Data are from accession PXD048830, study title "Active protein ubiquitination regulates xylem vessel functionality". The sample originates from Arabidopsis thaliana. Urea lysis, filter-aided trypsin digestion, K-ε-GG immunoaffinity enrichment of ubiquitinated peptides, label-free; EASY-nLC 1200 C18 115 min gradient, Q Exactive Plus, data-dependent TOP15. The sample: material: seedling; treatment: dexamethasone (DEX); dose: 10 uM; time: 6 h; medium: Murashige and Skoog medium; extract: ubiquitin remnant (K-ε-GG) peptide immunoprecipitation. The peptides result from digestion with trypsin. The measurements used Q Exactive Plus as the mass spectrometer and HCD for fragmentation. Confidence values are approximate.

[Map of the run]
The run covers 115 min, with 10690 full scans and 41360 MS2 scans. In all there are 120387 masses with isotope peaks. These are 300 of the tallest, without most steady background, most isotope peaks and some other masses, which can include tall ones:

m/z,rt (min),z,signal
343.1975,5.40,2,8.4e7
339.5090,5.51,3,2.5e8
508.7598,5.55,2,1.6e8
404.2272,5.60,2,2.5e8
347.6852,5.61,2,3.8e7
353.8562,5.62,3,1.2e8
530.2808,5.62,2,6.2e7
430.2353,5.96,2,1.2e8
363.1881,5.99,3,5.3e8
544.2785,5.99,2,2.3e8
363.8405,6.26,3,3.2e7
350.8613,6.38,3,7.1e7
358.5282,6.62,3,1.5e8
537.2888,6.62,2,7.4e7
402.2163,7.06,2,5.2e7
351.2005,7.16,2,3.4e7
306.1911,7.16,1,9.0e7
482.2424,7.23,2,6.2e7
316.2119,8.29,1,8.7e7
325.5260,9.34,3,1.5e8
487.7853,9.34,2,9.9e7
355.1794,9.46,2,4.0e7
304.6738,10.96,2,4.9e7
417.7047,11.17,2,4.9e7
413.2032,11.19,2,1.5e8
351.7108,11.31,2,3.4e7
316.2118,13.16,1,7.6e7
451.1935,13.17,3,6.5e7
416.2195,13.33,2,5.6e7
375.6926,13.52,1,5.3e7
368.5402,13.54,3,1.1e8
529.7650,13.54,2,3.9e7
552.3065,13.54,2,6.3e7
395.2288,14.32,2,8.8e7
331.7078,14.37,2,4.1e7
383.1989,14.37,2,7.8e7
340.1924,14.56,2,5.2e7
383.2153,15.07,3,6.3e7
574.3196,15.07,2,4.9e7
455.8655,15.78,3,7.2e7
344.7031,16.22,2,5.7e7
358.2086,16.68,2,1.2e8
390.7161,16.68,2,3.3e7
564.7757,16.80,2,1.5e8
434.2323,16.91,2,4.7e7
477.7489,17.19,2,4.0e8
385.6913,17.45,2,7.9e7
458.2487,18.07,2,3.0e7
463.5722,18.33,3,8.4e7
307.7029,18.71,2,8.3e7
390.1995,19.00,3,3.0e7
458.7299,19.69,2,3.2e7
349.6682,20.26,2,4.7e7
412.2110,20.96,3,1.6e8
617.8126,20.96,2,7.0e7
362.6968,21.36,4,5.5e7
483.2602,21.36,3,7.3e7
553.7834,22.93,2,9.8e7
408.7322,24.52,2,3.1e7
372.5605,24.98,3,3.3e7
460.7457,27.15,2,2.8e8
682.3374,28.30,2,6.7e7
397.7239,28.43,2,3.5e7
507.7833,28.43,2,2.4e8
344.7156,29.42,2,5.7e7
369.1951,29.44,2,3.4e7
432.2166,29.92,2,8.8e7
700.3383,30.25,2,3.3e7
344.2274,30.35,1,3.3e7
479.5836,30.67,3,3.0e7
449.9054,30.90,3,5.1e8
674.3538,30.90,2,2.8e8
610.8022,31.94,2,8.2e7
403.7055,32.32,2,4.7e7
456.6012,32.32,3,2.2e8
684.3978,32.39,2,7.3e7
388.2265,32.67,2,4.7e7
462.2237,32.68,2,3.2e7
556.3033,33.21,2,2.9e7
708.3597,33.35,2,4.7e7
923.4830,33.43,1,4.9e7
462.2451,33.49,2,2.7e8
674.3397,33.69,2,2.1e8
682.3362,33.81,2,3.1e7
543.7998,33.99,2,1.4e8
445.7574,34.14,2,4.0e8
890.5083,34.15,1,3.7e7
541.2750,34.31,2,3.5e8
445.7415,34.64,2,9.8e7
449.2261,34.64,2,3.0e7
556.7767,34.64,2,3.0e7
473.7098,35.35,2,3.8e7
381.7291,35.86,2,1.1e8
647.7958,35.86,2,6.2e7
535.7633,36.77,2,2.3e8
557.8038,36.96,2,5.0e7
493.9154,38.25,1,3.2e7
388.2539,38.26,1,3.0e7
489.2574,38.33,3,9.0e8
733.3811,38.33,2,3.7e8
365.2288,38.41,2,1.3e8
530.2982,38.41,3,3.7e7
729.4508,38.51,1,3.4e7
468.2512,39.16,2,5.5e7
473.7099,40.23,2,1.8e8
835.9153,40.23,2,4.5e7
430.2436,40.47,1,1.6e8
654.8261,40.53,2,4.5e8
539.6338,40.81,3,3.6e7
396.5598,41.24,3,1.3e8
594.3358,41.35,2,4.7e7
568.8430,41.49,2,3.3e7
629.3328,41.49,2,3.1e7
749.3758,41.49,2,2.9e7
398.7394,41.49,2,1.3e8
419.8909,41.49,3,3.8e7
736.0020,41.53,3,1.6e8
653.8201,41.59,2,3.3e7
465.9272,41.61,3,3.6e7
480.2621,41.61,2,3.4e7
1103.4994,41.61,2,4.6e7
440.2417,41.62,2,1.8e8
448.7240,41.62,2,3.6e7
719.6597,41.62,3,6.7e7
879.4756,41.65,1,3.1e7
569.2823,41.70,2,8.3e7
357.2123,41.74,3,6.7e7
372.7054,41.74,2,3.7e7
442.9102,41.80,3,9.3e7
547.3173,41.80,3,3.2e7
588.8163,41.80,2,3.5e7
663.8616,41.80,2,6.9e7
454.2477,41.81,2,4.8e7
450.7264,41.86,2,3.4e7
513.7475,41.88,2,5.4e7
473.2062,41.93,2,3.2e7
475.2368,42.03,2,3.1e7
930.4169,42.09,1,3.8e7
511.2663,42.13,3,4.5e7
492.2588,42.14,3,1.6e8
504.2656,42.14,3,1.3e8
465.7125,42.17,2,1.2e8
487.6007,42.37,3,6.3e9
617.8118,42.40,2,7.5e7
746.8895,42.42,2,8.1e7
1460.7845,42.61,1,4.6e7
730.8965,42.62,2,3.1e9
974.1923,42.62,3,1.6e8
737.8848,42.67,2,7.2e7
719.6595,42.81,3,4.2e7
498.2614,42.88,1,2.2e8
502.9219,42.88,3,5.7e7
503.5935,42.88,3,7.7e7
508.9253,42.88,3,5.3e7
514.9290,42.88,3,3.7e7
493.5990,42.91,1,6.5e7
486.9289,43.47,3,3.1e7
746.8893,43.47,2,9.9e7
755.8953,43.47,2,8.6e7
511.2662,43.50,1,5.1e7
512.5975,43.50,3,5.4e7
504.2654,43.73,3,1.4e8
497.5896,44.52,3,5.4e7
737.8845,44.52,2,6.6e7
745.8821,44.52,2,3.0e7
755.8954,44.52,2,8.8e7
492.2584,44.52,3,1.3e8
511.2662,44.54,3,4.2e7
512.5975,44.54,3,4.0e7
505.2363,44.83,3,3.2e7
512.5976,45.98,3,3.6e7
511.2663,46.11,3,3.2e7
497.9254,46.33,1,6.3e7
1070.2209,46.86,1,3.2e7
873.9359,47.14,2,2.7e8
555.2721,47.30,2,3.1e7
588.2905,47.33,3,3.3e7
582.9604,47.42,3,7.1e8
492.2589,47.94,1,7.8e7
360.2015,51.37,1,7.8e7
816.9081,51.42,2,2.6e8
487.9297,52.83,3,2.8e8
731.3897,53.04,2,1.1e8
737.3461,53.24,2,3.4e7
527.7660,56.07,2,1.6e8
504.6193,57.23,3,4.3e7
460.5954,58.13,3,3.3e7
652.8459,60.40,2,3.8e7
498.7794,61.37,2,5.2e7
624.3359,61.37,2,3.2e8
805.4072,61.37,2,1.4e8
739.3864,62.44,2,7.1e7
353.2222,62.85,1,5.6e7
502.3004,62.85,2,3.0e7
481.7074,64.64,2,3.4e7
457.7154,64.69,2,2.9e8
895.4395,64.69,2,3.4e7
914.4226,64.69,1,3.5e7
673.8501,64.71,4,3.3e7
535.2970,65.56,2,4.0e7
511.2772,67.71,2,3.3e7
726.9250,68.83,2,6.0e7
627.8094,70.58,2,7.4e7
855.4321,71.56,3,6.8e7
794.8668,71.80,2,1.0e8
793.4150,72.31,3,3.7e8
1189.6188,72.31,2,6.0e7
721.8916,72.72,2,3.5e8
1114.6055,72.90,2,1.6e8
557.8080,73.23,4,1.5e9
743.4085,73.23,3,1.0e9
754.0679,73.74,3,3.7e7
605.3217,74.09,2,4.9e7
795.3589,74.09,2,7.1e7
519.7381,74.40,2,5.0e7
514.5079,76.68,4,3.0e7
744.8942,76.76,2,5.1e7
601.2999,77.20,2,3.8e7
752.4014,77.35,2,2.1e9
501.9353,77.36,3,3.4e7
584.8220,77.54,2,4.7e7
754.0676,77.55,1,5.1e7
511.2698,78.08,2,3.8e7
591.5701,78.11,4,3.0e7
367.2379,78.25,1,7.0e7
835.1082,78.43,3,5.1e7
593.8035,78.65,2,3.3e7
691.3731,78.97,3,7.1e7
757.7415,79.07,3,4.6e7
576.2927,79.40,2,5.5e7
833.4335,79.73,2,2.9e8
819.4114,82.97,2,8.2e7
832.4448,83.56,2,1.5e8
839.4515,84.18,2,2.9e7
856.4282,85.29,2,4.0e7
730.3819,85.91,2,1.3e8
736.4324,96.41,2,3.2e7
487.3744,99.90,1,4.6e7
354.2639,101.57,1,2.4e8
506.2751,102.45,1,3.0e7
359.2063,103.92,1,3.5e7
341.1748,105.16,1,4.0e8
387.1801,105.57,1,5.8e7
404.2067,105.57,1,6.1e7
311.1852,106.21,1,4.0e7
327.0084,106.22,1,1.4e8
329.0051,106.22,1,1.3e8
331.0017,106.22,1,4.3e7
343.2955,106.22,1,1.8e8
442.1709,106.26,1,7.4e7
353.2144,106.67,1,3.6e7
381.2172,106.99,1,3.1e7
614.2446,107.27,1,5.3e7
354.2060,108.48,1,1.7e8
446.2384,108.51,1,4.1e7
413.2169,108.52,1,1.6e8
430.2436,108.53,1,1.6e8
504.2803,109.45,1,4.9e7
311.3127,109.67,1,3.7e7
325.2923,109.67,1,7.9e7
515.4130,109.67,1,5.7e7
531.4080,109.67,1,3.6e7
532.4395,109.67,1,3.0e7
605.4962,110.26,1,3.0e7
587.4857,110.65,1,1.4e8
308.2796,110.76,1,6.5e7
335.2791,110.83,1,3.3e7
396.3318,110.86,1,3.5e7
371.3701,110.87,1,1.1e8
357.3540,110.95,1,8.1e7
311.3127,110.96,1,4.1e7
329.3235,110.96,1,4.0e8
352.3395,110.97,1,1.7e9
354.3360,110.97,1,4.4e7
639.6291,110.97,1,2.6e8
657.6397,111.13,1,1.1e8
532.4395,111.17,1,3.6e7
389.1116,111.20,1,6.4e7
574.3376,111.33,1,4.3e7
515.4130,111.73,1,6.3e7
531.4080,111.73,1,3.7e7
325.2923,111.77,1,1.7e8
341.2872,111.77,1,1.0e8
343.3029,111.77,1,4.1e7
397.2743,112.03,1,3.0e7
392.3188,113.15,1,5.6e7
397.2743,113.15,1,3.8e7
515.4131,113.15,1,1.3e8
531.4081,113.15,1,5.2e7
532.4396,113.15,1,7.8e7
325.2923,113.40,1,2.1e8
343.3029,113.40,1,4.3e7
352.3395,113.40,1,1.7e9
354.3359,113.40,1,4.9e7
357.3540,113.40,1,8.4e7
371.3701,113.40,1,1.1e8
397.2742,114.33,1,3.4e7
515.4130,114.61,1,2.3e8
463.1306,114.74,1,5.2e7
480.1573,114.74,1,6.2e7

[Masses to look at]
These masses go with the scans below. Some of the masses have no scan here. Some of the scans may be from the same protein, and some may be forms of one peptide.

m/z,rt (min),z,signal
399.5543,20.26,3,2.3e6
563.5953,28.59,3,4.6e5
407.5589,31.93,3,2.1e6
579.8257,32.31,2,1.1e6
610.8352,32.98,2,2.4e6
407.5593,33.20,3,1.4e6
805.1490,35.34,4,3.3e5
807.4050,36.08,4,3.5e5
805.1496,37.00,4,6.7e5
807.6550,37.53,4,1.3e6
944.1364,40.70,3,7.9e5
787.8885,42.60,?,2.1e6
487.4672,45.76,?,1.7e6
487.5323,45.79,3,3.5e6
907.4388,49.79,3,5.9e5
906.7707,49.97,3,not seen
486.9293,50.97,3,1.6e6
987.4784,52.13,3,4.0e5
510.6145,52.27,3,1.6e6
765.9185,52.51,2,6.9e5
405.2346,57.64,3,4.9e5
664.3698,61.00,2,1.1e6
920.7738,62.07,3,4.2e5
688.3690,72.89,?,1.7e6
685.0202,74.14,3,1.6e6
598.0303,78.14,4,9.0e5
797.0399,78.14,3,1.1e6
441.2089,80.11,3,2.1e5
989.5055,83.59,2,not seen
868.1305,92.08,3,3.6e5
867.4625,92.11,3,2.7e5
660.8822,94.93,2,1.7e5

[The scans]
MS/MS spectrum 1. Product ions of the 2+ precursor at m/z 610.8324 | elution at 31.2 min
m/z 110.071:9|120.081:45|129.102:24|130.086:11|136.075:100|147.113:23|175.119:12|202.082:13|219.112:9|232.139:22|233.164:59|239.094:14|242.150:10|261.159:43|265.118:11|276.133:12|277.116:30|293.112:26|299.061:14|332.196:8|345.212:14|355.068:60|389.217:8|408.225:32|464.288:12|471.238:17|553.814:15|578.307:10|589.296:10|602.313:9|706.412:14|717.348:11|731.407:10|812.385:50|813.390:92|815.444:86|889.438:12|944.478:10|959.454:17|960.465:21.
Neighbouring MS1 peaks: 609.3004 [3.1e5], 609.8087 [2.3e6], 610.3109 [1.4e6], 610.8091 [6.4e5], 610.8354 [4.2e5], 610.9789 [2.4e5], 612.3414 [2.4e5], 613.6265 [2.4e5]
Ions assigned: 147.113: y(1) +K, 464.288: y(4) +GFI, 706.412: y(6) +EI, 202.082: b(2) +SN, 129.102: y(1)-H2O, 130.086: y(1)-NH3, 602.313: precursor-NH3++, 120.081: imm(F)
Leading candidate: SNAK[GG]EIGFIK - high, 90%
From: Small ribosomal subunit protein uS14z/uS14y/uS14x (RPS29A, Q680P8)

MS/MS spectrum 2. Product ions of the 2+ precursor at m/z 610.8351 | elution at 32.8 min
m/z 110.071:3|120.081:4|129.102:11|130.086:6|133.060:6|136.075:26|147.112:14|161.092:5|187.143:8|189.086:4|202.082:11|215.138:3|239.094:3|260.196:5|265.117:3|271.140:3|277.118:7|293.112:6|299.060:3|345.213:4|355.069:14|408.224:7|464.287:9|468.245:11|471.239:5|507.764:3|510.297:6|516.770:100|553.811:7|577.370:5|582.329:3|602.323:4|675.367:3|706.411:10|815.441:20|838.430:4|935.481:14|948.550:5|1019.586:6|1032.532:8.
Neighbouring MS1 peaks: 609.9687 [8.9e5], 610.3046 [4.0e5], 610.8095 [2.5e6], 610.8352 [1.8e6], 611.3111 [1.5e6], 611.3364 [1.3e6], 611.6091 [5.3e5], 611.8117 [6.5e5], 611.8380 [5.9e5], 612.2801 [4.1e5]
Same precursor as scan 1, but 2 min later. The peaks in common include that scan's b(2), y(1), y(4) and y(6).
Ions assigned: 147.112: y(1) +K, 260.196: y(2) +I, 464.287: y(4) +GF, 577.370: y(5) +I, 706.411: y(6) +E, 948.550: y(7) +K[GG], 1019.586: y(8) +A, 510.297: y(8)++, 202.082: b(2) +SN, 129.102: y(1)-H2O, 130.086: y(1)-NH3, 602.323: precursor-NH3++, 120.081: imm(F)
Leading candidate: SNAK[GG]EIGFIK - very high, 99%
From: Small ribosomal subunit protein uS14z/uS14y/uS14x (RPS29A, Q680P8)
Likely co-fragmented peptide: TSPPYGLETQK/2 at m/z 610.81, with 189.086: b(2), 675.367: y(6), 838.430: y(7), 935.481: y(8), 1032.532: y(9)

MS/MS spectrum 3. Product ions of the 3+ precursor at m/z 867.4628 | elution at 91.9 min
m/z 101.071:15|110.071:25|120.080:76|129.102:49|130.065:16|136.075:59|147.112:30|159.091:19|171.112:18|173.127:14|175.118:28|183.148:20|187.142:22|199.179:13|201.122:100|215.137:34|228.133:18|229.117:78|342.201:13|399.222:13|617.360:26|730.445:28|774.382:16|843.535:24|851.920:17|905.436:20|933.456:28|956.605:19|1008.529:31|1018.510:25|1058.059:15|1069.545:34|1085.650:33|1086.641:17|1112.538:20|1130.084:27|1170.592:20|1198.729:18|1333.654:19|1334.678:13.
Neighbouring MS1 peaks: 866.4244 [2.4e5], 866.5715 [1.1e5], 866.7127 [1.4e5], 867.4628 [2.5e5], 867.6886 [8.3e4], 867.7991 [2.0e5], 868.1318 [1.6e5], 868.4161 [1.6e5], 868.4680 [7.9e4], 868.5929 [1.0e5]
Ions assigned: 147.112: y(1) +K, 617.360: y(4) +K[GG]EV, 730.445: y(5) +L, 843.535: y(6) +L, 956.605: y(7) +L, 1085.650: y(8) +E, 1198.729: y(9) +I, 1008.529: y(17)++, 1058.059: y(18)++ +V, 1130.084: y(20)++ +GS, 229.117: b(2) +DI, 342.201: b(3) +L, 399.222: b(4) +G, 129.102: y(1)-H2O, 201.122: a(2), 171.112: internal LG, 228.133: internal VGA, 101.071: imm(Q)
Leading candidate: DILGSVGAETEDSQIELLLK[GG]EVK - very high, 98%
From: a variant or close relative of Large ribosomal subunit protein P2y (RPP2B, Q9SLF7)

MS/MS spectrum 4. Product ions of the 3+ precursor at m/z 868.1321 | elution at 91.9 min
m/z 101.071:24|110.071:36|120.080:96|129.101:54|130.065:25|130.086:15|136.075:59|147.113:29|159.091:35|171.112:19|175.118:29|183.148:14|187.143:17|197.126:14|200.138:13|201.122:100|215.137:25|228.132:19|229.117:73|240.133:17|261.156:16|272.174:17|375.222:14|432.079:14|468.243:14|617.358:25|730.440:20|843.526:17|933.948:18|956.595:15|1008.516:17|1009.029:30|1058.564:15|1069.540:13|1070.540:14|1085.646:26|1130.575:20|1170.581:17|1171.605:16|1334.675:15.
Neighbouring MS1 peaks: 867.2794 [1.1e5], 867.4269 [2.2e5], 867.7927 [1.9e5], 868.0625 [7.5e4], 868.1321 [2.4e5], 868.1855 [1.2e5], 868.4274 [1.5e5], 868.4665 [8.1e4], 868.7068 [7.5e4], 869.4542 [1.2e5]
Ions assigned: 147.113: y(1) +K, 375.222: y(3) +EV, 617.358: y(4) +K[GG], 730.440: y(5) +L, 843.526: y(6) +L, 956.595: y(7) +L, 1085.646: y(8) +E, 1008.516: y(17)++, 229.117: b(2) +DI, 129.101: y(1)-H2O, 130.086: y(1)-NH3, 468.243: b(5)-H2O, 201.122: a(2), 228.132: internal VGA, 101.071: imm(Q)
Leading candidate: DILGSVGAETEDSQIELLLK[GG]EVK picked at isotope +2 - high, 90%
From: a variant or close relative of Large ribosomal subunit protein P2y (RPP2B, Q9SLF7)

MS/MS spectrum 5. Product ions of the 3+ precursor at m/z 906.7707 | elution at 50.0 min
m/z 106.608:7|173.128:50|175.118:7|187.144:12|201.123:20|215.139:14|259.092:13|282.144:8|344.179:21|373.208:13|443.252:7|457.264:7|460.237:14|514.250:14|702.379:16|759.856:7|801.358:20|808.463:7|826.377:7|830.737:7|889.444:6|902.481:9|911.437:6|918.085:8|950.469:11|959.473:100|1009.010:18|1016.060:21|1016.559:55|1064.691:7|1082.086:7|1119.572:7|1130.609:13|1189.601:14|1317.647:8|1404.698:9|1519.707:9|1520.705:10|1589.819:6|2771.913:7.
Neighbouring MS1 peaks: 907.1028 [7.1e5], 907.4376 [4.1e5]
Ions assigned: 373.208: y(3) +PEK, 460.237: y(4) +S, 702.379: y(5) +K[GG], 902.481: y(7) +TV, 1189.601: y(10) +ADT, 1317.647: y(12) +GA, 1404.698: y(13) +S, 1519.707: y(14) +D, 959.473: y(18)++, 1009.010: y(19)++ +V, 201.123: b(2) +SI, 801.358: b(7), 950.469: y(18)-H2O++, 173.128: a(2), 259.092: internal EE, 514.250: internal PTTVD, 1520.705: y(14) 13C
Leading candidate: SIEEENVPTTVDSGAADTTVK[GG]SPEK - high, 90%
From: Histone H1.2 (At2g30620, P26569)

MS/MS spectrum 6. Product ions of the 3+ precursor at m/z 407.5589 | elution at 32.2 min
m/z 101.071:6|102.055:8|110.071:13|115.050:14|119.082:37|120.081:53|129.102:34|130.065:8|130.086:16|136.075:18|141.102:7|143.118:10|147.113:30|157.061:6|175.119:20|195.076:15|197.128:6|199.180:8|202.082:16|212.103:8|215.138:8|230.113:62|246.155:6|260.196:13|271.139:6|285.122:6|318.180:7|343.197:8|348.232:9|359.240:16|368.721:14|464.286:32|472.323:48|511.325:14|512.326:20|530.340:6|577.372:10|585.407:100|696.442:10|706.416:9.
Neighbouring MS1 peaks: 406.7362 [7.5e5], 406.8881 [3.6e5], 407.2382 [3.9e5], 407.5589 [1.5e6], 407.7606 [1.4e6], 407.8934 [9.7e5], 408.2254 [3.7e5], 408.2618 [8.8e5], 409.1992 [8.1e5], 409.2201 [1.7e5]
The same neutral mass as scan 2, at another charge. Recurring here: that scan's b(2), y(1), y(2), y(4), y(5) and y(6).
Ions assigned: 147.113: y(1) +K, 260.196: y(2) +I, 464.286: y(4) +GF, 577.372: y(5) +I, 706.416: y(6) +E, 202.082: b(2) +SN, 129.102: y(1)-H2O, 130.086: y(1)-NH3, 318.180: internal IGF, 102.055: imm(E), 120.081: imm(F)
Leading candidate: SNAK[GG]EIGFIK - very high, 99%
From: Small ribosomal subunit protein uS14z/uS14y/uS14x (RPS29A, Q680P8)

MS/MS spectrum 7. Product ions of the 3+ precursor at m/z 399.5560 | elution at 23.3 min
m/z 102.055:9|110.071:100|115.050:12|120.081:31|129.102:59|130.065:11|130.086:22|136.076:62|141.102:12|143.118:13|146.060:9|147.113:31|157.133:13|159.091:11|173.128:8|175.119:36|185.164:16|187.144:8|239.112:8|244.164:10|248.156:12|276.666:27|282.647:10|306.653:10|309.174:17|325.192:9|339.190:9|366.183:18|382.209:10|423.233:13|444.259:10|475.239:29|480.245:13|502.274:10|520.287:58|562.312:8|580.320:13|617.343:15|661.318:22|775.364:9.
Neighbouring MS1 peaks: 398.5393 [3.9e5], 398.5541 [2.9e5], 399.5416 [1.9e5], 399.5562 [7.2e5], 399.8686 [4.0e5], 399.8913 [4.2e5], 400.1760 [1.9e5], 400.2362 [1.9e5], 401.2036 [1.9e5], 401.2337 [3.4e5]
Ions assigned: 175.119: y(1) +R, 423.233: y(3) +TF, 520.287: y(4) +P, 617.343: y(5) +P, 309.174: y(5)++, 580.320: b(4), 339.190: b(5)++ +P, 502.274: y(4)-H2O, 562.312: b(4)-H2O, 110.071: imm(H), 120.081: imm(F)
Leading candidate: HK[GG]SLPPTFR - very high, 98%
From: Histone H1.2 (At2g30620, P26569)

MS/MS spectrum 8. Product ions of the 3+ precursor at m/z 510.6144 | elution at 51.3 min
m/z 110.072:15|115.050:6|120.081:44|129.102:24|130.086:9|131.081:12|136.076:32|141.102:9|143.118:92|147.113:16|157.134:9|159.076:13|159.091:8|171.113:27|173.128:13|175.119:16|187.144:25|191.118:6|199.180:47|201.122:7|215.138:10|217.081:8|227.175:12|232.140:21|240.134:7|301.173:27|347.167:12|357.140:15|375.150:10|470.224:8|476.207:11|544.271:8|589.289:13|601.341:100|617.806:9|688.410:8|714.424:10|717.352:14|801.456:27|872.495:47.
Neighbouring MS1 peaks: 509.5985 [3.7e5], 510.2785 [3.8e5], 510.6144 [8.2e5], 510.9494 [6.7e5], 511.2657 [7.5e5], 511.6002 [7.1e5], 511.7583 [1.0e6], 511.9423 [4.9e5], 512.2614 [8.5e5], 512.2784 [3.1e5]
Ions assigned: 175.119: y(1) +R, 601.341: y(4) +PSK[GG], 301.173: y(4)++, 714.424: y(5) +L, 801.456: y(6) +S, 872.495: y(7) +A, 171.113: b(2) +GL, 240.134: b(3)-H2O, 143.118: a(2), 131.081: internal SA-CO, 159.076: internal SA, 173.128: internal LS-CO, 187.144: internal TI-CO, 201.122: internal LS, 215.138: internal TI, 217.081: internal DT, 375.150: internal SADT
Leading candidate: GLSADTIASLPSK[GG]R - high, 90%
From: E3 ubiquitin ligase BIG BROTHER-related (BBR, Q9LT17)

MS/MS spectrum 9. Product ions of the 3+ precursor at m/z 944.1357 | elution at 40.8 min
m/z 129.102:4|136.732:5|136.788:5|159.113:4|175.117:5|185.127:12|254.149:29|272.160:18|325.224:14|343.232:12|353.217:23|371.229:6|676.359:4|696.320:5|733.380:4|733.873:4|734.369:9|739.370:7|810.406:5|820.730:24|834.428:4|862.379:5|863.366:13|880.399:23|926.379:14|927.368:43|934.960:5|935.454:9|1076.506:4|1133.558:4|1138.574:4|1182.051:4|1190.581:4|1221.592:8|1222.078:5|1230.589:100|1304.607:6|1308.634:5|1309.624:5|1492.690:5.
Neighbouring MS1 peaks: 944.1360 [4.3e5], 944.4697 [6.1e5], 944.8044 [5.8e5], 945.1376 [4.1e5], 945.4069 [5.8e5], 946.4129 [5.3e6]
Ions assigned: 676.359: y(5), 834.428: y(7) +SA, 1133.558: y(12), 1190.581: y(13) +G, 1304.607: y(15) +GG, 696.320: y(16)++ +S, 1492.690: y(17) +T, 1182.051: y(29)++, 1230.589: y(30)++ +P, 185.127: b(2) +LA, 272.160: b(3) +S, 371.229: b(4) +V, 129.102: y(1)-H2O, 1221.592: y(30)-H2O++, 1222.078: y(30)-NH3++, 254.149: b(3)-H2O, 353.217: b(4)-H2O, 343.232: a(4)
Leading candidate: LASVPSGGGGGVAVASATSGGGGGGGASAAESK[GG]K - moderate, 80%; LASVPSGGGGGVAVASATSGGGGGGGASAAESKK[GG] - very low, 10%
Same sequence; the site is what is uncertain.
From: Large ribosomal subunit protein P2y (RPP2B, Q9SLF7)

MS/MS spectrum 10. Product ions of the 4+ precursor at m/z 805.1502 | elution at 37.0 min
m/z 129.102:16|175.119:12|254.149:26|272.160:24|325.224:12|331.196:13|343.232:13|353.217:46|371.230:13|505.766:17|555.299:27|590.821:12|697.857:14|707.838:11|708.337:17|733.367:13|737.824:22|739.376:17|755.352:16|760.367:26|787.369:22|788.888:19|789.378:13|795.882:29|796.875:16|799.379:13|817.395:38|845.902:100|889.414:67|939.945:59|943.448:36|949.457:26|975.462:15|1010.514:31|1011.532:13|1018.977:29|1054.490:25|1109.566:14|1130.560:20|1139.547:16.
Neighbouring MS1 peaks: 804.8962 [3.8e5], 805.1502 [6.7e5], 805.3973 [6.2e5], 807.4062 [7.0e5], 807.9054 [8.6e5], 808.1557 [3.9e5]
Ions assigned: 760.367: y(15)++, 788.888: y(16)++ +G, 817.395: y(17)++ +G, 845.902: y(18)++ +G, 889.414: y(19)++ +S, 939.945: y(20)++ +T, 975.462: y(21)++ +A, 1018.977: y(22)++ +S, 1054.490: y(23)++ +A, 1139.547: y(25)++ +AV, 949.457: y(33)+++, 272.160: b(3) +LAS, 371.230: b(4) +V, 1010.514: b(13), 1130.560: y(25)-H2O++, 254.149: b(3)-H2O, 353.217: b(4)-H2O, 343.232: a(4)
Leading candidate: LASVPSGGGGGVAVASATSGGGGGGGASAAESKKEEK[GG] picked at isotope +1 - low, 40%; LASVPSGGGGGVAVASATSGGGGGGGASAAESK[GG]KEEK picked at isotope +1 - very low, 25%; LASVPSGGGGGVAVASATSGGGGGGGASAAESKK[GG]EEK picked at isotope +1 - very low, 25%
Same sequence; the site is what is uncertain.
From: Large ribosomal subunit protein P2y (RPP2B, Q9SLF7)

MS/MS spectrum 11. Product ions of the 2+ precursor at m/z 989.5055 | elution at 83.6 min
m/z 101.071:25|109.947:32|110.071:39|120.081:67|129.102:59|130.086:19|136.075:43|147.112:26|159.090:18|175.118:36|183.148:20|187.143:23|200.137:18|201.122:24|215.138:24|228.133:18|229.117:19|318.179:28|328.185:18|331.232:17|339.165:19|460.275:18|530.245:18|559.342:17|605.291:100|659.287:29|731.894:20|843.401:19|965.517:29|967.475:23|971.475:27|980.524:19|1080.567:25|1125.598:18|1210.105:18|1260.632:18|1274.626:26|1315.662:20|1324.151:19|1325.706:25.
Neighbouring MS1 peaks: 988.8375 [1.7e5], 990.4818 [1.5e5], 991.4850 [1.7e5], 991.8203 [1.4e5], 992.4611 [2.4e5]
Ions assigned: none
Leading candidate: no confident match

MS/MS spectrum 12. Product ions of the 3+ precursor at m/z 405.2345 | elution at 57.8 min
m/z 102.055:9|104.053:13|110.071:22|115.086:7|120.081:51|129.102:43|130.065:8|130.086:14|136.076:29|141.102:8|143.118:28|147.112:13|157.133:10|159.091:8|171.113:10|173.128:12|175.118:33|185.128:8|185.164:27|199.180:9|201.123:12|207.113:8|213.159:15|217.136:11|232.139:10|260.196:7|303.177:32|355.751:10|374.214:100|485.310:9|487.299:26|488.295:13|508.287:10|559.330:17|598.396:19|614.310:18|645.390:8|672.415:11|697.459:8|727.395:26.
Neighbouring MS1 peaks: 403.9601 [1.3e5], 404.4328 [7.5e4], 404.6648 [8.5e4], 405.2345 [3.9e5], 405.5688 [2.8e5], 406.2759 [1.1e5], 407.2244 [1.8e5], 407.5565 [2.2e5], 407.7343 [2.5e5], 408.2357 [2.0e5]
Ions assigned: 175.118: y(1) +R, 232.139: y(2) +G, 303.177: y(3) +A, 374.214: y(4) +A, 487.299: y(5) +I, 614.310: b(6), 727.395: b(7) +L, 102.055: imm(E)
Leading candidate: GKDLAELIAAGR - high, 95%
From: Large ribosomal subunit protein P2y (RPP2B, Q9SLF7) (or a close relative)

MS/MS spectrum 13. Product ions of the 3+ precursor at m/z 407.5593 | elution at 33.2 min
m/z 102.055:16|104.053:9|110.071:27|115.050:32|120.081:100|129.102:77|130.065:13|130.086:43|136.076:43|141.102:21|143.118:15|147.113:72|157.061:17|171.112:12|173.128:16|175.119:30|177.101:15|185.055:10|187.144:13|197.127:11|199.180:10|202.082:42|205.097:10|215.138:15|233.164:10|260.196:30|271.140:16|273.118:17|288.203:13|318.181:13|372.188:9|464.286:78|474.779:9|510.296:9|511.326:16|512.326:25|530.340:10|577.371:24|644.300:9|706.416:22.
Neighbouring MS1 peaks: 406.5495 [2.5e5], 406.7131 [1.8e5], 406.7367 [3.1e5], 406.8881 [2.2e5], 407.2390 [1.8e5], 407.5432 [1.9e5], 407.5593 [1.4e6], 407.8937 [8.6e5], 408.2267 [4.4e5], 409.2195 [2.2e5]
The same neutral mass as scan 2, at another charge and at about the same time. The peaks in common include scan 2's b(2), y(1), y(2), y(4), y(5), y(6) and y(8)++.
Ions assigned: 147.113: y(1) +K, 260.196: y(2) +I, 464.286: y(4) +GF, 577.371: y(5) +I, 706.416: y(6) +E, 474.779: y(7)++ +K[GG], 510.296: y(8)++ +A, 202.082: b(2) +SN, 273.118: b(3) +A, 644.300: b(5) +K[GG]E, 129.102: y(1)-H2O, 130.086: y(1)-NH3, 185.055: b(2)-NH3, 143.118: internal IG-CO, 171.112: internal IG, 177.101: internal GF-CO, 205.097: internal GF, 318.181: internal IGF, 372.188: internal K[GG]E, 102.055: imm(E), 120.081: imm(F)
Leading candidate: SNAK[GG]EIGFIK - very high, 99%
From: Small ribosomal subunit protein uS14z/uS14y/uS14x (RPS29A, Q680P8)

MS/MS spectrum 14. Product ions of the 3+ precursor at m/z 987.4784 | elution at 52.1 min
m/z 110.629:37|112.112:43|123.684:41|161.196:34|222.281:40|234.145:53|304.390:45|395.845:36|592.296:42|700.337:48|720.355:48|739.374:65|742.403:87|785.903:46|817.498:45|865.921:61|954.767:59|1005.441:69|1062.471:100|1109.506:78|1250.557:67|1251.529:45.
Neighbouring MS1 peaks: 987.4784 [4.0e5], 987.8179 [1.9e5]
Ions assigned: 234.145: y(2) +SK, 592.296: y(6), 720.355: y(8) +GA, 1005.441: y(13), 1062.471: y(14) +G, 1250.557: y(16) +TS, 1109.506: y(29)++, 742.403: b(6), 865.921: y(22)-H2O++
Leading candidate: EK[GG]LASVPSGGGGGVAVASATSGGGGGGGASAAESK picked at isotope +1 - low, 60%
From: Large ribosomal subunit protein P2y (RPP2B, Q9SLF7), if the peptide is right

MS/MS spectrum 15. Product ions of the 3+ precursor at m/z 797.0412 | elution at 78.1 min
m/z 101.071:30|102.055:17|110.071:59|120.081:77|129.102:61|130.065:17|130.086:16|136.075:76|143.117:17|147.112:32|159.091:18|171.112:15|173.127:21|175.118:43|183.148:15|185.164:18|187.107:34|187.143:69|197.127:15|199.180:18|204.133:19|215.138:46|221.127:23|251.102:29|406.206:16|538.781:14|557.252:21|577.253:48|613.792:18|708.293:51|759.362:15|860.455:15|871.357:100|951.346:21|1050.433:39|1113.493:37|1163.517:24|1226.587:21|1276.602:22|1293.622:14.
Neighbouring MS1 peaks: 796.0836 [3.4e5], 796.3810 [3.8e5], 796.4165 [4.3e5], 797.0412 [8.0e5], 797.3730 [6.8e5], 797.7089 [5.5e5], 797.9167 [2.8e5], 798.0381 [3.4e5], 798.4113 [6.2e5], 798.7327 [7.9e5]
Ions assigned: 175.118: y(1) +R, 577.253: y(5), 708.293: y(6) +M, 871.357: y(7) +Y, 1113.493: y(8) +K[GG], 557.252: y(8)++, 1226.587: y(9) +L, 613.792: y(9)++, 1050.433: b(9), 1163.517: b(10) +I, 1276.602: b(11) +L, 251.102: a(2), 406.206: internal K[GG]Y, 101.071: imm(Q), 102.055: imm(E), 136.075: imm(Y)
Leading candidate: DYQDDKADVILK[GG]YMSDEAR - high, 90%
From: Eukaryotic translation initiation factor 4C (MXH1.2, F4K1D3)

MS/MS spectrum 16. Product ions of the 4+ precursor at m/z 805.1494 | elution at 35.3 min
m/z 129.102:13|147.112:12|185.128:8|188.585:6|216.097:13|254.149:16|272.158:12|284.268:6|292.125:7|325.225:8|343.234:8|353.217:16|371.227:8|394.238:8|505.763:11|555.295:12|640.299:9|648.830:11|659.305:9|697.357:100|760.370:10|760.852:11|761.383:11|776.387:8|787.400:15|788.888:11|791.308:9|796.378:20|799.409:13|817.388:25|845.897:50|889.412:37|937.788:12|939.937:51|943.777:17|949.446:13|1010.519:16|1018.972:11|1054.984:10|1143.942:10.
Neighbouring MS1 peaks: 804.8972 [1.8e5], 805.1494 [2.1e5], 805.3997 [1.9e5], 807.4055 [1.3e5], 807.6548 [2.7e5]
Ions assigned: 147.112: y(1) +K, 760.370: y(15)++, 817.388: y(17)++ +GG, 845.897: y(18)++ +G, 889.412: y(19)++ +S, 939.937: y(20)++ +T, 1018.972: y(22)++ +SA, 949.446: y(33)+++, 185.128: b(2) +LA, 272.158: b(3) +S, 371.227: b(4) +V, 1010.519: b(13), 129.102: y(1)-H2O, 254.149: b(3)-H2O, 353.217: b(4)-H2O, 343.234: a(4), 216.097: internal GAS
Leading candidate: LASVPSGGGGGVAVASATSGGGGGGGASAAESK[GG]KEEK picked at isotope +1 - low, 45%; LASVPSGGGGGVAVASATSGGGGGGGASAAESKK[GG]EEK picked at isotope +1 - low, 45%
Same sequence; the site is what is uncertain.
From: Large ribosomal subunit protein P2y (RPP2B, Q9SLF7)

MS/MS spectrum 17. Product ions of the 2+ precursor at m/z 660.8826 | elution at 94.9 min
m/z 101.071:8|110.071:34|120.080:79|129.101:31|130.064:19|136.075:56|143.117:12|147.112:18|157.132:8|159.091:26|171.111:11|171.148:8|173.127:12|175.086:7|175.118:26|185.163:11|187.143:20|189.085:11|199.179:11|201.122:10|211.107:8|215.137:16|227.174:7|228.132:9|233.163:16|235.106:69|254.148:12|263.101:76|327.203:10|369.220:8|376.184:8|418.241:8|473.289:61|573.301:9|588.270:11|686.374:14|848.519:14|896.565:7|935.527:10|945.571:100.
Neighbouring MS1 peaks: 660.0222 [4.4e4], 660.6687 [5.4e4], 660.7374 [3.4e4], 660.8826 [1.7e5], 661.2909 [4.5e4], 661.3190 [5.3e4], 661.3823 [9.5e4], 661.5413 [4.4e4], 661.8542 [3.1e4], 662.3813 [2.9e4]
Ions assigned: 147.112: y(1) +K, 848.519: y(8), 945.571: y(9) +P, 473.289: y(9)++, 263.101: b(2) +DF, 376.184: b(3) +I, 129.101: y(1)-H2O, 235.106: a(2), 143.117: internal GI-CO, 171.111: internal GI, 199.179: internal LL-CO, 227.174: internal LL, 573.301: internal PSGIAF, 120.080: imm(F)
Leading candidate: DFIPSGIAFLLK - moderate, 70%
From: Alkaline/neutral invertase E, chloroplastic (INVE, Q9FK88), if the peptide is right

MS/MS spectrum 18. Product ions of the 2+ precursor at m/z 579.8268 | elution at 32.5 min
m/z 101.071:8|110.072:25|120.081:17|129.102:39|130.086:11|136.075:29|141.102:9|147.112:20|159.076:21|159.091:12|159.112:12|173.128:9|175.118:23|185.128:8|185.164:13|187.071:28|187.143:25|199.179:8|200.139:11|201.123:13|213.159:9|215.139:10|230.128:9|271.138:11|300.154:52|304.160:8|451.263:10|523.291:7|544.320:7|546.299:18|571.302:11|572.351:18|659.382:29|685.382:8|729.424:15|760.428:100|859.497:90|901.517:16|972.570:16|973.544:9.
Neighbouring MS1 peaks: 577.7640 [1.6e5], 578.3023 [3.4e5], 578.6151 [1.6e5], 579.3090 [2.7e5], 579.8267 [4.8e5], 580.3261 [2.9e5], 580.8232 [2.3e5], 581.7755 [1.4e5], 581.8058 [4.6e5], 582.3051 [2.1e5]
Ions assigned: 175.118: y(1) +R, 304.160: y(2) +E, 546.299: y(3) +K[GG], 659.382: y(4) +L, 760.428: y(5) +T, 859.497: y(6) +V, 187.071: b(2) +DA, 300.154: b(3) +I, 159.076: a(2), 173.128: internal VT-CO, 185.128: internal AI, 185.164: internal IV-CO, 187.143: internal TL-CO, 201.123: internal VT, 213.159: internal IV, 215.139: internal TL
Leading candidate: DAIVTLK[GG]ER - very high, 99%
From: Histone H1.2 (At2g30620, P26569) (or a close relative)

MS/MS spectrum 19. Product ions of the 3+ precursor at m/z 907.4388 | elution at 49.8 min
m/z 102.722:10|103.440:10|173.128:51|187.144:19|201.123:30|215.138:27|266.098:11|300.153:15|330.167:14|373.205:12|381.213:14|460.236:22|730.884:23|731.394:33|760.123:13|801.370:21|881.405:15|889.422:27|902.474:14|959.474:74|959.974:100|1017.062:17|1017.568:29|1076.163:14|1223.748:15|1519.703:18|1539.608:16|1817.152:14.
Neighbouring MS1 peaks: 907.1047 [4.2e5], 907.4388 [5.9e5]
Ions assigned: 373.205: y(3) +PEK, 460.236: y(4) +S, 1519.703: y(14), 959.474: y(18)++, 201.123: b(2) +SI, 330.167: b(3) +E, 801.370: b(7), 881.405: b(8)-NH3, 173.128: a(2), 300.153: internal PTT, 959.974: y(18)++ 13C
Leading candidate: SIEEENVPTTVDSGAADTTVK[GG]SPEK picked at isotope +2 - high, 90%
From: Histone H1.2 (At2g30620, P26569)

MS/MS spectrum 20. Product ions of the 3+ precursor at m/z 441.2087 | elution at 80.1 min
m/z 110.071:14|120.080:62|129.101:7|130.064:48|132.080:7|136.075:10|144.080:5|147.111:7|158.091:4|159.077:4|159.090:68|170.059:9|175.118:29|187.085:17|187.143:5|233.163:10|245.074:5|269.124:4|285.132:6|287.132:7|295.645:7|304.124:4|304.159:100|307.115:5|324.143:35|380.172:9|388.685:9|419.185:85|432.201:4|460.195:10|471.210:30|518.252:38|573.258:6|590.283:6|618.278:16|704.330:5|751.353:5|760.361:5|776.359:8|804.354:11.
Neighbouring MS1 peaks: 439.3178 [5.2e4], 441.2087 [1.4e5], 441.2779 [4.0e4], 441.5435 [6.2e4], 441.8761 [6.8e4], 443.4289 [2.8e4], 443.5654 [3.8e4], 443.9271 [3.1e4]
Ions assigned: 175.118: y(1) +R, 304.159: y(2) +E, 419.185: y(3) +D, 518.252: y(4) +V, 704.330: y(5) +W, 324.143: b(2) +WH, 471.210: b(3) +F, 618.278: b(4) +F, 804.354: b(5) +W, 158.091: y(1)-NH3, 287.132: y(2)-NH3, 590.283: a(4), 776.359: a(5), 245.074: internal DE, 285.132: internal HF, 432.201: internal HFF, 110.071: imm(H), 120.080: imm(F), 159.090: imm(W)
Leading candidate: WHFFWVDER - very high, 99%
From: 6-phosphogluconolactonase 3, chloroplastic (PGL3, Q84WW2)

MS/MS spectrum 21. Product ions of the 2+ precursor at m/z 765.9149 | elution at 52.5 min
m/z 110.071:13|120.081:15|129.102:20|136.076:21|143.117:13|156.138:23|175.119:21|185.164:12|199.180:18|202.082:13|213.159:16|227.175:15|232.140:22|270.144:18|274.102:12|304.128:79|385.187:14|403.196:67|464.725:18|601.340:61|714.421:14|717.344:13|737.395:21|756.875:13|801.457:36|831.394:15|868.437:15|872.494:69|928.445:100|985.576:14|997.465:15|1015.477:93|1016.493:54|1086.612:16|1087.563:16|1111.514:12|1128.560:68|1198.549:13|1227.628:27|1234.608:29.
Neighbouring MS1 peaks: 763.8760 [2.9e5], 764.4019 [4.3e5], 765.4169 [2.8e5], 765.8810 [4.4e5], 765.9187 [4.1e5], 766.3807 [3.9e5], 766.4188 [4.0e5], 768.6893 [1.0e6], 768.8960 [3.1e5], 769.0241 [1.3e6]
Ions assigned: 175.119: y(1) +R, 601.340: y(4) +PSK[GG], 714.421: y(5) +L, 801.457: y(6) +S, 872.494: y(7) +A, 985.576: y(8) +I, 143.117: a(2), 274.102: internal SAD
Leading candidate: GLSADTIASLPSK[GG]R picked at isotope +1 - very high, 99%
From: E3 ubiquitin ligase BIG BROTHER-related (BBR, Q9LT17)

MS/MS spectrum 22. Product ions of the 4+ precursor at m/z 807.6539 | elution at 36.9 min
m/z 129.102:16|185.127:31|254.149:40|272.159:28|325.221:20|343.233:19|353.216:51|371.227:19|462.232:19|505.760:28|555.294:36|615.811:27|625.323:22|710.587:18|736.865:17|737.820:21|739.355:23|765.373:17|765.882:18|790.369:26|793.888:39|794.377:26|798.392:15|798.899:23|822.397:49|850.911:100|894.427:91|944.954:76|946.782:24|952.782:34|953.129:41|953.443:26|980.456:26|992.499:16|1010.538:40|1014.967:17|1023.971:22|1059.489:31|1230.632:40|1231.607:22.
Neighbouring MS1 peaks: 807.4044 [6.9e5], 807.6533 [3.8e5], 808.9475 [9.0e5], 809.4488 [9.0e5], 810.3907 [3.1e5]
Ions assigned: 1230.632: y(10), 615.811: y(10)++, 736.865: y(14)++, 765.373: y(15)++ +G, 793.888: y(16)++ +G, 822.397: y(17)++ +G, 850.911: y(18)++ +G, 894.427: y(19)++ +S, 944.954: y(20)++ +T, 980.456: y(21)++ +A, 1023.971: y(22)++ +S, 1059.489: y(23)++ +A, 952.782: y(33)+++, 185.127: b(2) +LA, 272.159: b(3) +S, 371.227: b(4) +V, 1010.538: b(13), 1014.967: y(22)-H2O++, 254.149: b(3)-H2O, 353.216: b(4)-H2O, 992.499: b(13)-H2O, 343.233: a(4)
Leading candidate: LASVPSGGGGGVAVASATSGGGGGGGAPAAESKKEEK[GG] picked at isotope +1 - very low, 35%; LASVPSGGGGGVAVASATSGGGGGGGAPAAESK[GG]KEEK picked at isotope +1 - very low, 25%; LASVPSGGGGGVAVASATSGGGGGGGAPAAESKK[GG]EEK picked at isotope +1 - very low, 25%
Same sequence; the site is what is uncertain.
From: a variant or close relative of Large ribosomal subunit protein P2y (RPP2B, Q9SLF7)

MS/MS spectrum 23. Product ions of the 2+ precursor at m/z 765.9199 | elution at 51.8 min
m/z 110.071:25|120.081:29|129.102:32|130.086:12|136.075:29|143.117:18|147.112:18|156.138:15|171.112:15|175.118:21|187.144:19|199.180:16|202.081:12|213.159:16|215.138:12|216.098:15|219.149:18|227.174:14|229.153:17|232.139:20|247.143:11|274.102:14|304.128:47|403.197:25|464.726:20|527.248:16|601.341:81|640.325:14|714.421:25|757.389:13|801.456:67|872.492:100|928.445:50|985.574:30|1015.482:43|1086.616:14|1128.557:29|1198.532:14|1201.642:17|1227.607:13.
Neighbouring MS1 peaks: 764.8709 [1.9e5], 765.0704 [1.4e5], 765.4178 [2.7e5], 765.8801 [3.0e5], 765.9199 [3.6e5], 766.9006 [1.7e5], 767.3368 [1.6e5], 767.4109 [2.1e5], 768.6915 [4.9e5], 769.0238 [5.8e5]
Ions assigned: 175.118: y(1) +R, 601.341: y(4) +PSK[GG], 714.421: y(5) +L, 801.456: y(6) +S, 872.492: y(7) +A, 985.574: y(8) +I, 1086.616: y(9) +T, 1201.642: y(10) +D, 171.112: b(2) +GL, 527.248: b(6)-H2O, 640.325: b(7)-H2O, 143.117: a(2), 187.144: internal TI-CO, 215.138: internal TI, 274.102: internal SAD
Leading candidate: GLSADTIASLPSK[GG]R picked at isotope +1 - very high, 99%
From: E3 ubiquitin ligase BIG BROTHER-related (BBR, Q9LT17)

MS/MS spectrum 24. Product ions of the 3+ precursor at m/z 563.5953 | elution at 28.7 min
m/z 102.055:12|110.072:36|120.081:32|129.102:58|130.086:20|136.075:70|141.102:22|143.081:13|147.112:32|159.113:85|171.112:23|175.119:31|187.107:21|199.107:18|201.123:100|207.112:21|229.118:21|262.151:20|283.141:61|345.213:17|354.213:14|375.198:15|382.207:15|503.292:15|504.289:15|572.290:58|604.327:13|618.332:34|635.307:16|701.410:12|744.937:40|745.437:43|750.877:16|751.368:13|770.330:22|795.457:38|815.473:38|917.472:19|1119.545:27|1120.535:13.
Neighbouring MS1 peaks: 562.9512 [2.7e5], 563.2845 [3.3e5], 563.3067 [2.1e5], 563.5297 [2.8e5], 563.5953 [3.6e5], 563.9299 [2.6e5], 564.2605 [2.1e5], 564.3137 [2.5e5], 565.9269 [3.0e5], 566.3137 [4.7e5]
Ions assigned: 175.119: y(1) +R, 375.198: y(3) +AE, 917.472: y(7), 572.290: y(9)++ +PE, 229.118: b(2) +DL, 201.123: a(2), 102.055: imm(E)
Leading candidate: DLSDDPESNK[GG]VAER - moderate, 80%
From: Protein ZINC INDUCED FACILITATOR-LIKE 1 (ZIFL1, Q94BZ1), if the peptide is right

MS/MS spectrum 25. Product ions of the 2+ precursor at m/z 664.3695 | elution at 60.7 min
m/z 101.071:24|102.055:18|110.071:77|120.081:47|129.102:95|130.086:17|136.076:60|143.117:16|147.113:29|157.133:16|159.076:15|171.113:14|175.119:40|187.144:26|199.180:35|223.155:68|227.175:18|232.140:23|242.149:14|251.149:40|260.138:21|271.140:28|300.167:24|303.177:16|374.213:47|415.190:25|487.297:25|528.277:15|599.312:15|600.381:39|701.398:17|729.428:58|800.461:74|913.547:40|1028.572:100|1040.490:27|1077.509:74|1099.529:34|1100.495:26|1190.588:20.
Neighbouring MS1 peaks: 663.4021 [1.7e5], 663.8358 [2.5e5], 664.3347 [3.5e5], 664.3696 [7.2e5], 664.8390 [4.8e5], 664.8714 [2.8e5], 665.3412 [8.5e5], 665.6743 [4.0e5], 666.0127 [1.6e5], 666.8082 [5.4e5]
Compared with scan 12, the neutral mass is about 114.04 Da heavier. The peaks in common include scan 12's y(1), y(2), y(3), y(4) and y(5).
Ions assigned: 175.119: y(1) +R, 232.140: y(2) +G, 303.177: y(3) +A, 374.213: y(4) +A, 487.297: y(5) +I, 600.381: y(6) +L, 729.428: y(7) +E, 800.461: y(8) +A, 913.547: y(9) +L, 1028.572: y(10) +D, 300.167: b(2) +GK[GG], 415.190: b(3) +D, 528.277: b(4) +L, 599.312: b(5) +A, 102.055: imm(E)
Leading candidate: GK[GG]DLAELIAAGR - very high, 99%
From: Large ribosomal subunit protein P2y (RPP2B, Q9SLF7) (or a close relative)

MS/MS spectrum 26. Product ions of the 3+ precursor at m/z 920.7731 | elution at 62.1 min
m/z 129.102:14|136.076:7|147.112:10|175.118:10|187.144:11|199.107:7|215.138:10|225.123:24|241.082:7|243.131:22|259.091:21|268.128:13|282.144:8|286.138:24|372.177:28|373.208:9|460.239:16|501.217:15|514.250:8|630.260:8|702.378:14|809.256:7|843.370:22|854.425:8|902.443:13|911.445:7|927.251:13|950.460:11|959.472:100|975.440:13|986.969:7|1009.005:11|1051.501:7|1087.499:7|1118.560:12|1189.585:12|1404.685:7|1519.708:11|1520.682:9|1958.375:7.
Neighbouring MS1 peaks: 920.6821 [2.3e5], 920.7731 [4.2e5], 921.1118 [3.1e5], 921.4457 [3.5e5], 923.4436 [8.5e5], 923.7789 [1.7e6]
Compared with scan 5, the neutral mass is about 42.01 Da heavier. Recurring here: that scan's y(3), y(4), y(5), y(10), y(13), y(14), y(18)++ and y(19)++. Moved by the same mass: scan 5's b(2) to 243.131, b(7) to 843.370.
Ions assigned: 147.112: y(1) +K, 373.208: y(3) +PE, 460.239: y(4) +S, 702.378: y(5) +K[GG], 1118.560: y(9), 1189.585: y(10) +A, 1404.685: y(13) +SGA, 1519.708: y(14) +D, 959.472: y(18)++, 1009.005: y(19)++ +V, 243.131: b(2) +[Acetyl]-SI, 372.177: b(3) +E, 501.217: b(4) +E, 630.260: b(5) +E, 843.370: b(7) +NV, 129.102: y(1)-H2O, 902.443: y(17)-NH3++, 950.460: y(18)-H2O++, 225.123: b(2)-H2O, 215.138: a(2), 199.107: internal PT, 241.082: internal EE-H2O, 259.091: internal EE, 514.250: internal PTTVD
Leading candidate: [Acetyl]-SIEEENVPTTVDSGAADTTVK[GG]SPEK - very high, 99%
From: Histone H1.2 (At2g30620, P26569)

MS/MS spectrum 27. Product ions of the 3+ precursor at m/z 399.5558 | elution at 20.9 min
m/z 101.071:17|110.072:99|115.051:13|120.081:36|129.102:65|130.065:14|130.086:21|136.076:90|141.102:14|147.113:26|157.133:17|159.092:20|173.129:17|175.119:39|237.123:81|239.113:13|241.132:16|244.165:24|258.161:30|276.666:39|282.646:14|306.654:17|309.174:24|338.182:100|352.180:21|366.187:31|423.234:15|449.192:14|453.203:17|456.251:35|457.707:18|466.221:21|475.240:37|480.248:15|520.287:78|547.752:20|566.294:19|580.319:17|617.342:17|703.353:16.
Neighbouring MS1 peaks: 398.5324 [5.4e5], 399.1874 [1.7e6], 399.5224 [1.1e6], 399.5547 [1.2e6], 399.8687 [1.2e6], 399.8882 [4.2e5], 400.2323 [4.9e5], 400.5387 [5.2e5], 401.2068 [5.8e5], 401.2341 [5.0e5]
Same precursor as scan 7, but 2 min earlier. The peaks in common include that scan's b(4), y(1), y(3), y(4), y(5) and y(5)++.
Ions assigned: 175.119: y(1) +R, 423.234: y(3) +TF, 520.287: y(4) +P, 617.342: y(5) +P, 309.174: y(5)++, 580.319: b(4), 110.072: imm(H), 120.081: imm(F)
Leading candidate: HK[GG]SLPPTFR - high, 95%
From: Histone H1.2 (At2g30620, P26569)

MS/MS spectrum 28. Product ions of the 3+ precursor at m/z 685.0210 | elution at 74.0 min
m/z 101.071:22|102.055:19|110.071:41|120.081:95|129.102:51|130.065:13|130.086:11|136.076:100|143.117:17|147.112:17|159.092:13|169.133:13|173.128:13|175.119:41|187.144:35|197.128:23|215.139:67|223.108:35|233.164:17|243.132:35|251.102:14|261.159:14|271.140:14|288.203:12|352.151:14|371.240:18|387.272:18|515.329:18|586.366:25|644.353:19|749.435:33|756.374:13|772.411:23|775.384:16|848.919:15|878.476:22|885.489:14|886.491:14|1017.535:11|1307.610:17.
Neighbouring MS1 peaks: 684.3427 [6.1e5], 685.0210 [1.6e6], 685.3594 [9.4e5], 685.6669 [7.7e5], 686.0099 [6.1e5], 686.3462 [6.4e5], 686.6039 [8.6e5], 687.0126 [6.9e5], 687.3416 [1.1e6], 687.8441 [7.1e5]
Ions assigned: 175.119: y(1) +R, 288.203: y(2) +L, 387.272: y(3) +V, 515.329: y(4) +Q, 586.366: y(5) +A, 749.435: y(6) +Y, 878.476: y(7) +E, 1307.610: y(11), 775.384: y(12)++ +K[GG], 848.919: y(13)++ +F, 243.132: b(2) +EL, 102.055: a(1), 215.139: a(2), 233.164: internal IF-CO, 261.159: internal IF, 101.071: imm(Q), 120.081: imm(F), 136.076: imm(Y)
Leading candidate: ELIFK[GG]EDGQEYAQVLR picked at isotope +1 - very high, 99%
From: Eukaryotic translation initiation factor 4C (MXH1.2, F4K1D3)

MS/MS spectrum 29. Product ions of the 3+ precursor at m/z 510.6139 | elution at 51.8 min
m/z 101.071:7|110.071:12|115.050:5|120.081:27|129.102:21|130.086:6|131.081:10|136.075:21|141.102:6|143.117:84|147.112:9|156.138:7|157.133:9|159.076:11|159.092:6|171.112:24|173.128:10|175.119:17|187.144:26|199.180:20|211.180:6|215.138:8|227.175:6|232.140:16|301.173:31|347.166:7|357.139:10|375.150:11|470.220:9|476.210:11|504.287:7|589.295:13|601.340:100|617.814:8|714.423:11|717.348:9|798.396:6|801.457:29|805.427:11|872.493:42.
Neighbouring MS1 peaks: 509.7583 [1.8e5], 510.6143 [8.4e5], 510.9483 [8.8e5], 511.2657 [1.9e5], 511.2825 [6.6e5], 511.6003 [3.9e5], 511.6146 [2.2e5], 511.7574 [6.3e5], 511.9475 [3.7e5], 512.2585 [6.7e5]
Same precursor as scan 8. The peaks in common include scan 8's b(2), y(1), y(4), y(4)++, y(5), y(6) and y(7).
Ions assigned: 175.119: y(1) +R, 504.287: y(3) +SK[GG], 601.340: y(4) +P, 301.173: y(4)++, 714.423: y(5) +L, 801.457: y(6) +S, 872.493: y(7) +A, 171.112: b(2) +GL, 798.396: b(9)-H2O, 143.117: a(2), 131.081: internal SA-CO, 159.076: internal SA, 187.144: internal TI-CO, 215.138: internal TI, 375.150: internal SADT
Leading candidate: GLSADTIASLPSK[GG]R - very high, 99%
From: E3 ubiquitin ligase BIG BROTHER-related (BBR, Q9LT17)

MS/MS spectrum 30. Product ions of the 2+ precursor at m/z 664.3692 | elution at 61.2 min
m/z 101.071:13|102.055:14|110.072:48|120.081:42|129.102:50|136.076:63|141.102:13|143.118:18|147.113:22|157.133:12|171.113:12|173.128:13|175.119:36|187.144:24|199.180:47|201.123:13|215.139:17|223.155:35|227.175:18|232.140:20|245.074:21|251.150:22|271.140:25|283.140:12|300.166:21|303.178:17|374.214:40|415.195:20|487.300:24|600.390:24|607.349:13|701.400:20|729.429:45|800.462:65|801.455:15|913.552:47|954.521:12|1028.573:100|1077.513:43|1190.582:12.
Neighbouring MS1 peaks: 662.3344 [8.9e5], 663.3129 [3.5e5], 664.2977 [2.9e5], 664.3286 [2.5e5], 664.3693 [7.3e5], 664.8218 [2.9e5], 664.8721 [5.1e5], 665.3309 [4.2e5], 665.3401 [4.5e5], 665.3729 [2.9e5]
The same precursor as scan 25. Shared peaks include scan 25's y(3), y(4), y(5), y(6), y(7), y(8), y(9) and y(10).
Ions assigned: 175.119: y(1) +R, 232.140: y(2) +G, 303.178: y(3) +A, 374.214: y(4) +A, 487.300: y(5) +I, 600.390: y(6) +L, 729.429: y(7) +E, 800.462: y(8) +A, 913.552: y(9) +L, 1028.573: y(10) +D, 300.166: b(2) +GK[GG], 415.195: b(3) +D, 954.521: b(8), 283.140: b(2)-NH3, 199.180: internal LI-CO, 227.175: internal LI, 102.055: imm(E)
Leading candidate: GK[GG]DLAELIAAGR - very high, 99%
From: Large ribosomal subunit protein P2y (RPP2B, Q9SLF7) (or a close relative)

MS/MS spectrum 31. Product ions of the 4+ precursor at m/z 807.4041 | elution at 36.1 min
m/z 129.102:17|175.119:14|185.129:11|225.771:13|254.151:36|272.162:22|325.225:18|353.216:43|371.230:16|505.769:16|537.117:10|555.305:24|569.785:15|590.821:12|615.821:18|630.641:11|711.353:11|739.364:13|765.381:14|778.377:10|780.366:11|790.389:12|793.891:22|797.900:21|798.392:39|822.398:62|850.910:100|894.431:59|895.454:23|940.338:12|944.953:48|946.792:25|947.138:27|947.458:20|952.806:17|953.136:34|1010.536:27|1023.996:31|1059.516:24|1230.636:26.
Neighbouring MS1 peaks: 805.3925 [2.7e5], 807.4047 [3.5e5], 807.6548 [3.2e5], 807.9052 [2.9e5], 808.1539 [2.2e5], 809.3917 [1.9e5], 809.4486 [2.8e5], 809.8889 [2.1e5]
Ions assigned: 1230.636: y(10), 615.821: y(10)++, 765.381: y(15)++, 793.891: y(16)++ +G, 822.398: y(17)++ +G, 850.910: y(18)++ +G, 894.431: y(19)++ +S, 944.953: y(20)++ +T, 1023.996: y(22)++ +SA, 1059.516: y(23)++ +A, 952.806: y(33)+++, 185.129: b(2) +LA, 272.162: b(3) +S, 371.230: b(4) +V, 555.305: b(6) +PS, 1010.536: b(13), 129.102: y(1)-H2O, 254.151: b(3)-H2O, 353.216: b(4)-H2O, 953.136: y(33)+++ 13C
Leading candidate: LASVPSGGGGGVAVASATSGGGGGGGAPAAESK[GG]KEEK - low, 40%; LASVPSGGGGGVAVASATSGGGGGGGAPAAESKK[GG]EEK - low, 40%; LASVPSGGGGGVAVASATSGGGGGGGAPAAESKKEEK[GG] - very low, 10%
Same sequence; the site is what is uncertain.
From: a variant or close relative of Large ribosomal subunit protein P2y (RPP2B, Q9SLF7)

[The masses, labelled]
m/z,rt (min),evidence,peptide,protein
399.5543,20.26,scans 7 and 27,HK[GG]SLPPTFR,At2g30620
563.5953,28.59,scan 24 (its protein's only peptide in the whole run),DLSDDPESNK[GG]VAER (uncertain),"ZIFL1, if the peptide is right (rests on one peptide)"
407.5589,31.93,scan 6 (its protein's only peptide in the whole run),SNAK[GG]EIGFIK,RPS29A (rests on one peptide)
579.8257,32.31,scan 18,DAIVTLK[GG]ER,At2g30620 (or a close relative)
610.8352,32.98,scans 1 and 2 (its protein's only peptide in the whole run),SNAK[GG]EIGFIK,RPS29A (rests on one peptide)
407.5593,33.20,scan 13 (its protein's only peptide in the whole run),SNAK[GG]EIGFIK,RPS29A (rests on one peptide)
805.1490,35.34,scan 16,LASVPSGGGGGVAVASATSGGGGGGGASAAESK[GG]KEEK picked at isotope +1 (site uncertain),RPP2B
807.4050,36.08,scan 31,LASVPSGGGGGVAVASATSGGGGGGGAPAAESK[GG]KEEK (site uncertain),a variant or close relative of RPP2B
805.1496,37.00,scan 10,LASVPSGGGGGVAVASATSGGGGGGGASAAESKKEEK[GG] picked at isotope +1 (site uncertain),RPP2B
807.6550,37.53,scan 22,LASVPSGGGGGVAVASATSGGGGGGGAPAAESKKEEK[GG] picked at isotope +1 (site uncertain),a variant or close relative of RPP2B
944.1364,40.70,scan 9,LASVPSGGGGGVAVASATSGGGGGGGASAAESK[GG]K (site uncertain),RPP2B
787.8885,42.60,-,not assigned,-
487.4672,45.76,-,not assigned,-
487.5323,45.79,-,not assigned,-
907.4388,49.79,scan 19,SIEEENVPTTVDSGAADTTVK[GG]SPEK picked at isotope +2,At2g30620
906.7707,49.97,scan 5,SIEEENVPTTVDSGAADTTVK[GG]SPEK,At2g30620
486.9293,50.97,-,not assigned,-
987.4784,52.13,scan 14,EK[GG]LASVPSGGGGGVAVASATSGGGGGGGASAAESK picked at isotope +1 (uncertain),"RPP2B, if the peptide is right"
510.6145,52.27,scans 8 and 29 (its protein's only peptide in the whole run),GLSADTIASLPSK[GG]R,BBR (rests on one peptide)
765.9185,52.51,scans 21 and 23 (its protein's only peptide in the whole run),GLSADTIASLPSK[GG]R picked at isotope +1,BBR (rests on one peptide)
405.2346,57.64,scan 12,GKDLAELIAAGR,RPP2B (or a close relative)
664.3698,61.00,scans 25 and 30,GK[GG]DLAELIAAGR,RPP2B (or a close relative)
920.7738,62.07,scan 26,[Acetyl]-SIEEENVPTTVDSGAADTTVK[GG]SPEK,At2g30620
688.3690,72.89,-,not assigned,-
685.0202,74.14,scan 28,ELIFK[GG]EDGQEYAQVLR picked at isotope +1,MXH1.2
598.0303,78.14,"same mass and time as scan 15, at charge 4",DYQDDKADVILK[GG]YMSDEAR,MXH1.2
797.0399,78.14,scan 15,DYQDDKADVILK[GG]YMSDEAR,MXH1.2
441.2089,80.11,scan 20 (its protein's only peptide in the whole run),WHFFWVDER,PGL3 (rests on one peptide)
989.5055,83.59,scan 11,not assigned,-
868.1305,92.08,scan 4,DILGSVGAETEDSQIELLLK[GG]EVK picked at isotope +2,a variant or close relative of RPP2B
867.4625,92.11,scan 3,DILGSVGAETEDSQIELLLK[GG]EVK,a variant or close relative of RPP2B
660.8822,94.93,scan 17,DFIPSGIAFLLK (uncertain),"INVE, if the peptide is right"

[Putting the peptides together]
- Scans 3, 4, 9, 10, 12, 16, 22, 25, 30 and 31: 5 peptides of Large ribosomal subunit protein P2y (RPP2B, Q9SLF7) or of its close relatives. Scan 14 may belong here too.
- Scans 5, 7, 18, 19, 26 and 27: 3 peptides of Histone H1.2 (At2g30620, P26569). These scans cover residues 2-26, 71-79 and 95-103 of its 273 residues. 1 of the peptides could also come from a close relative.
- Scans 15 and 28: 2 peptides of Eukaryotic translation initiation factor 4C (MXH1.2, F4K1D3). These scans cover residues 25-40 and 83-101 of its 150 residues.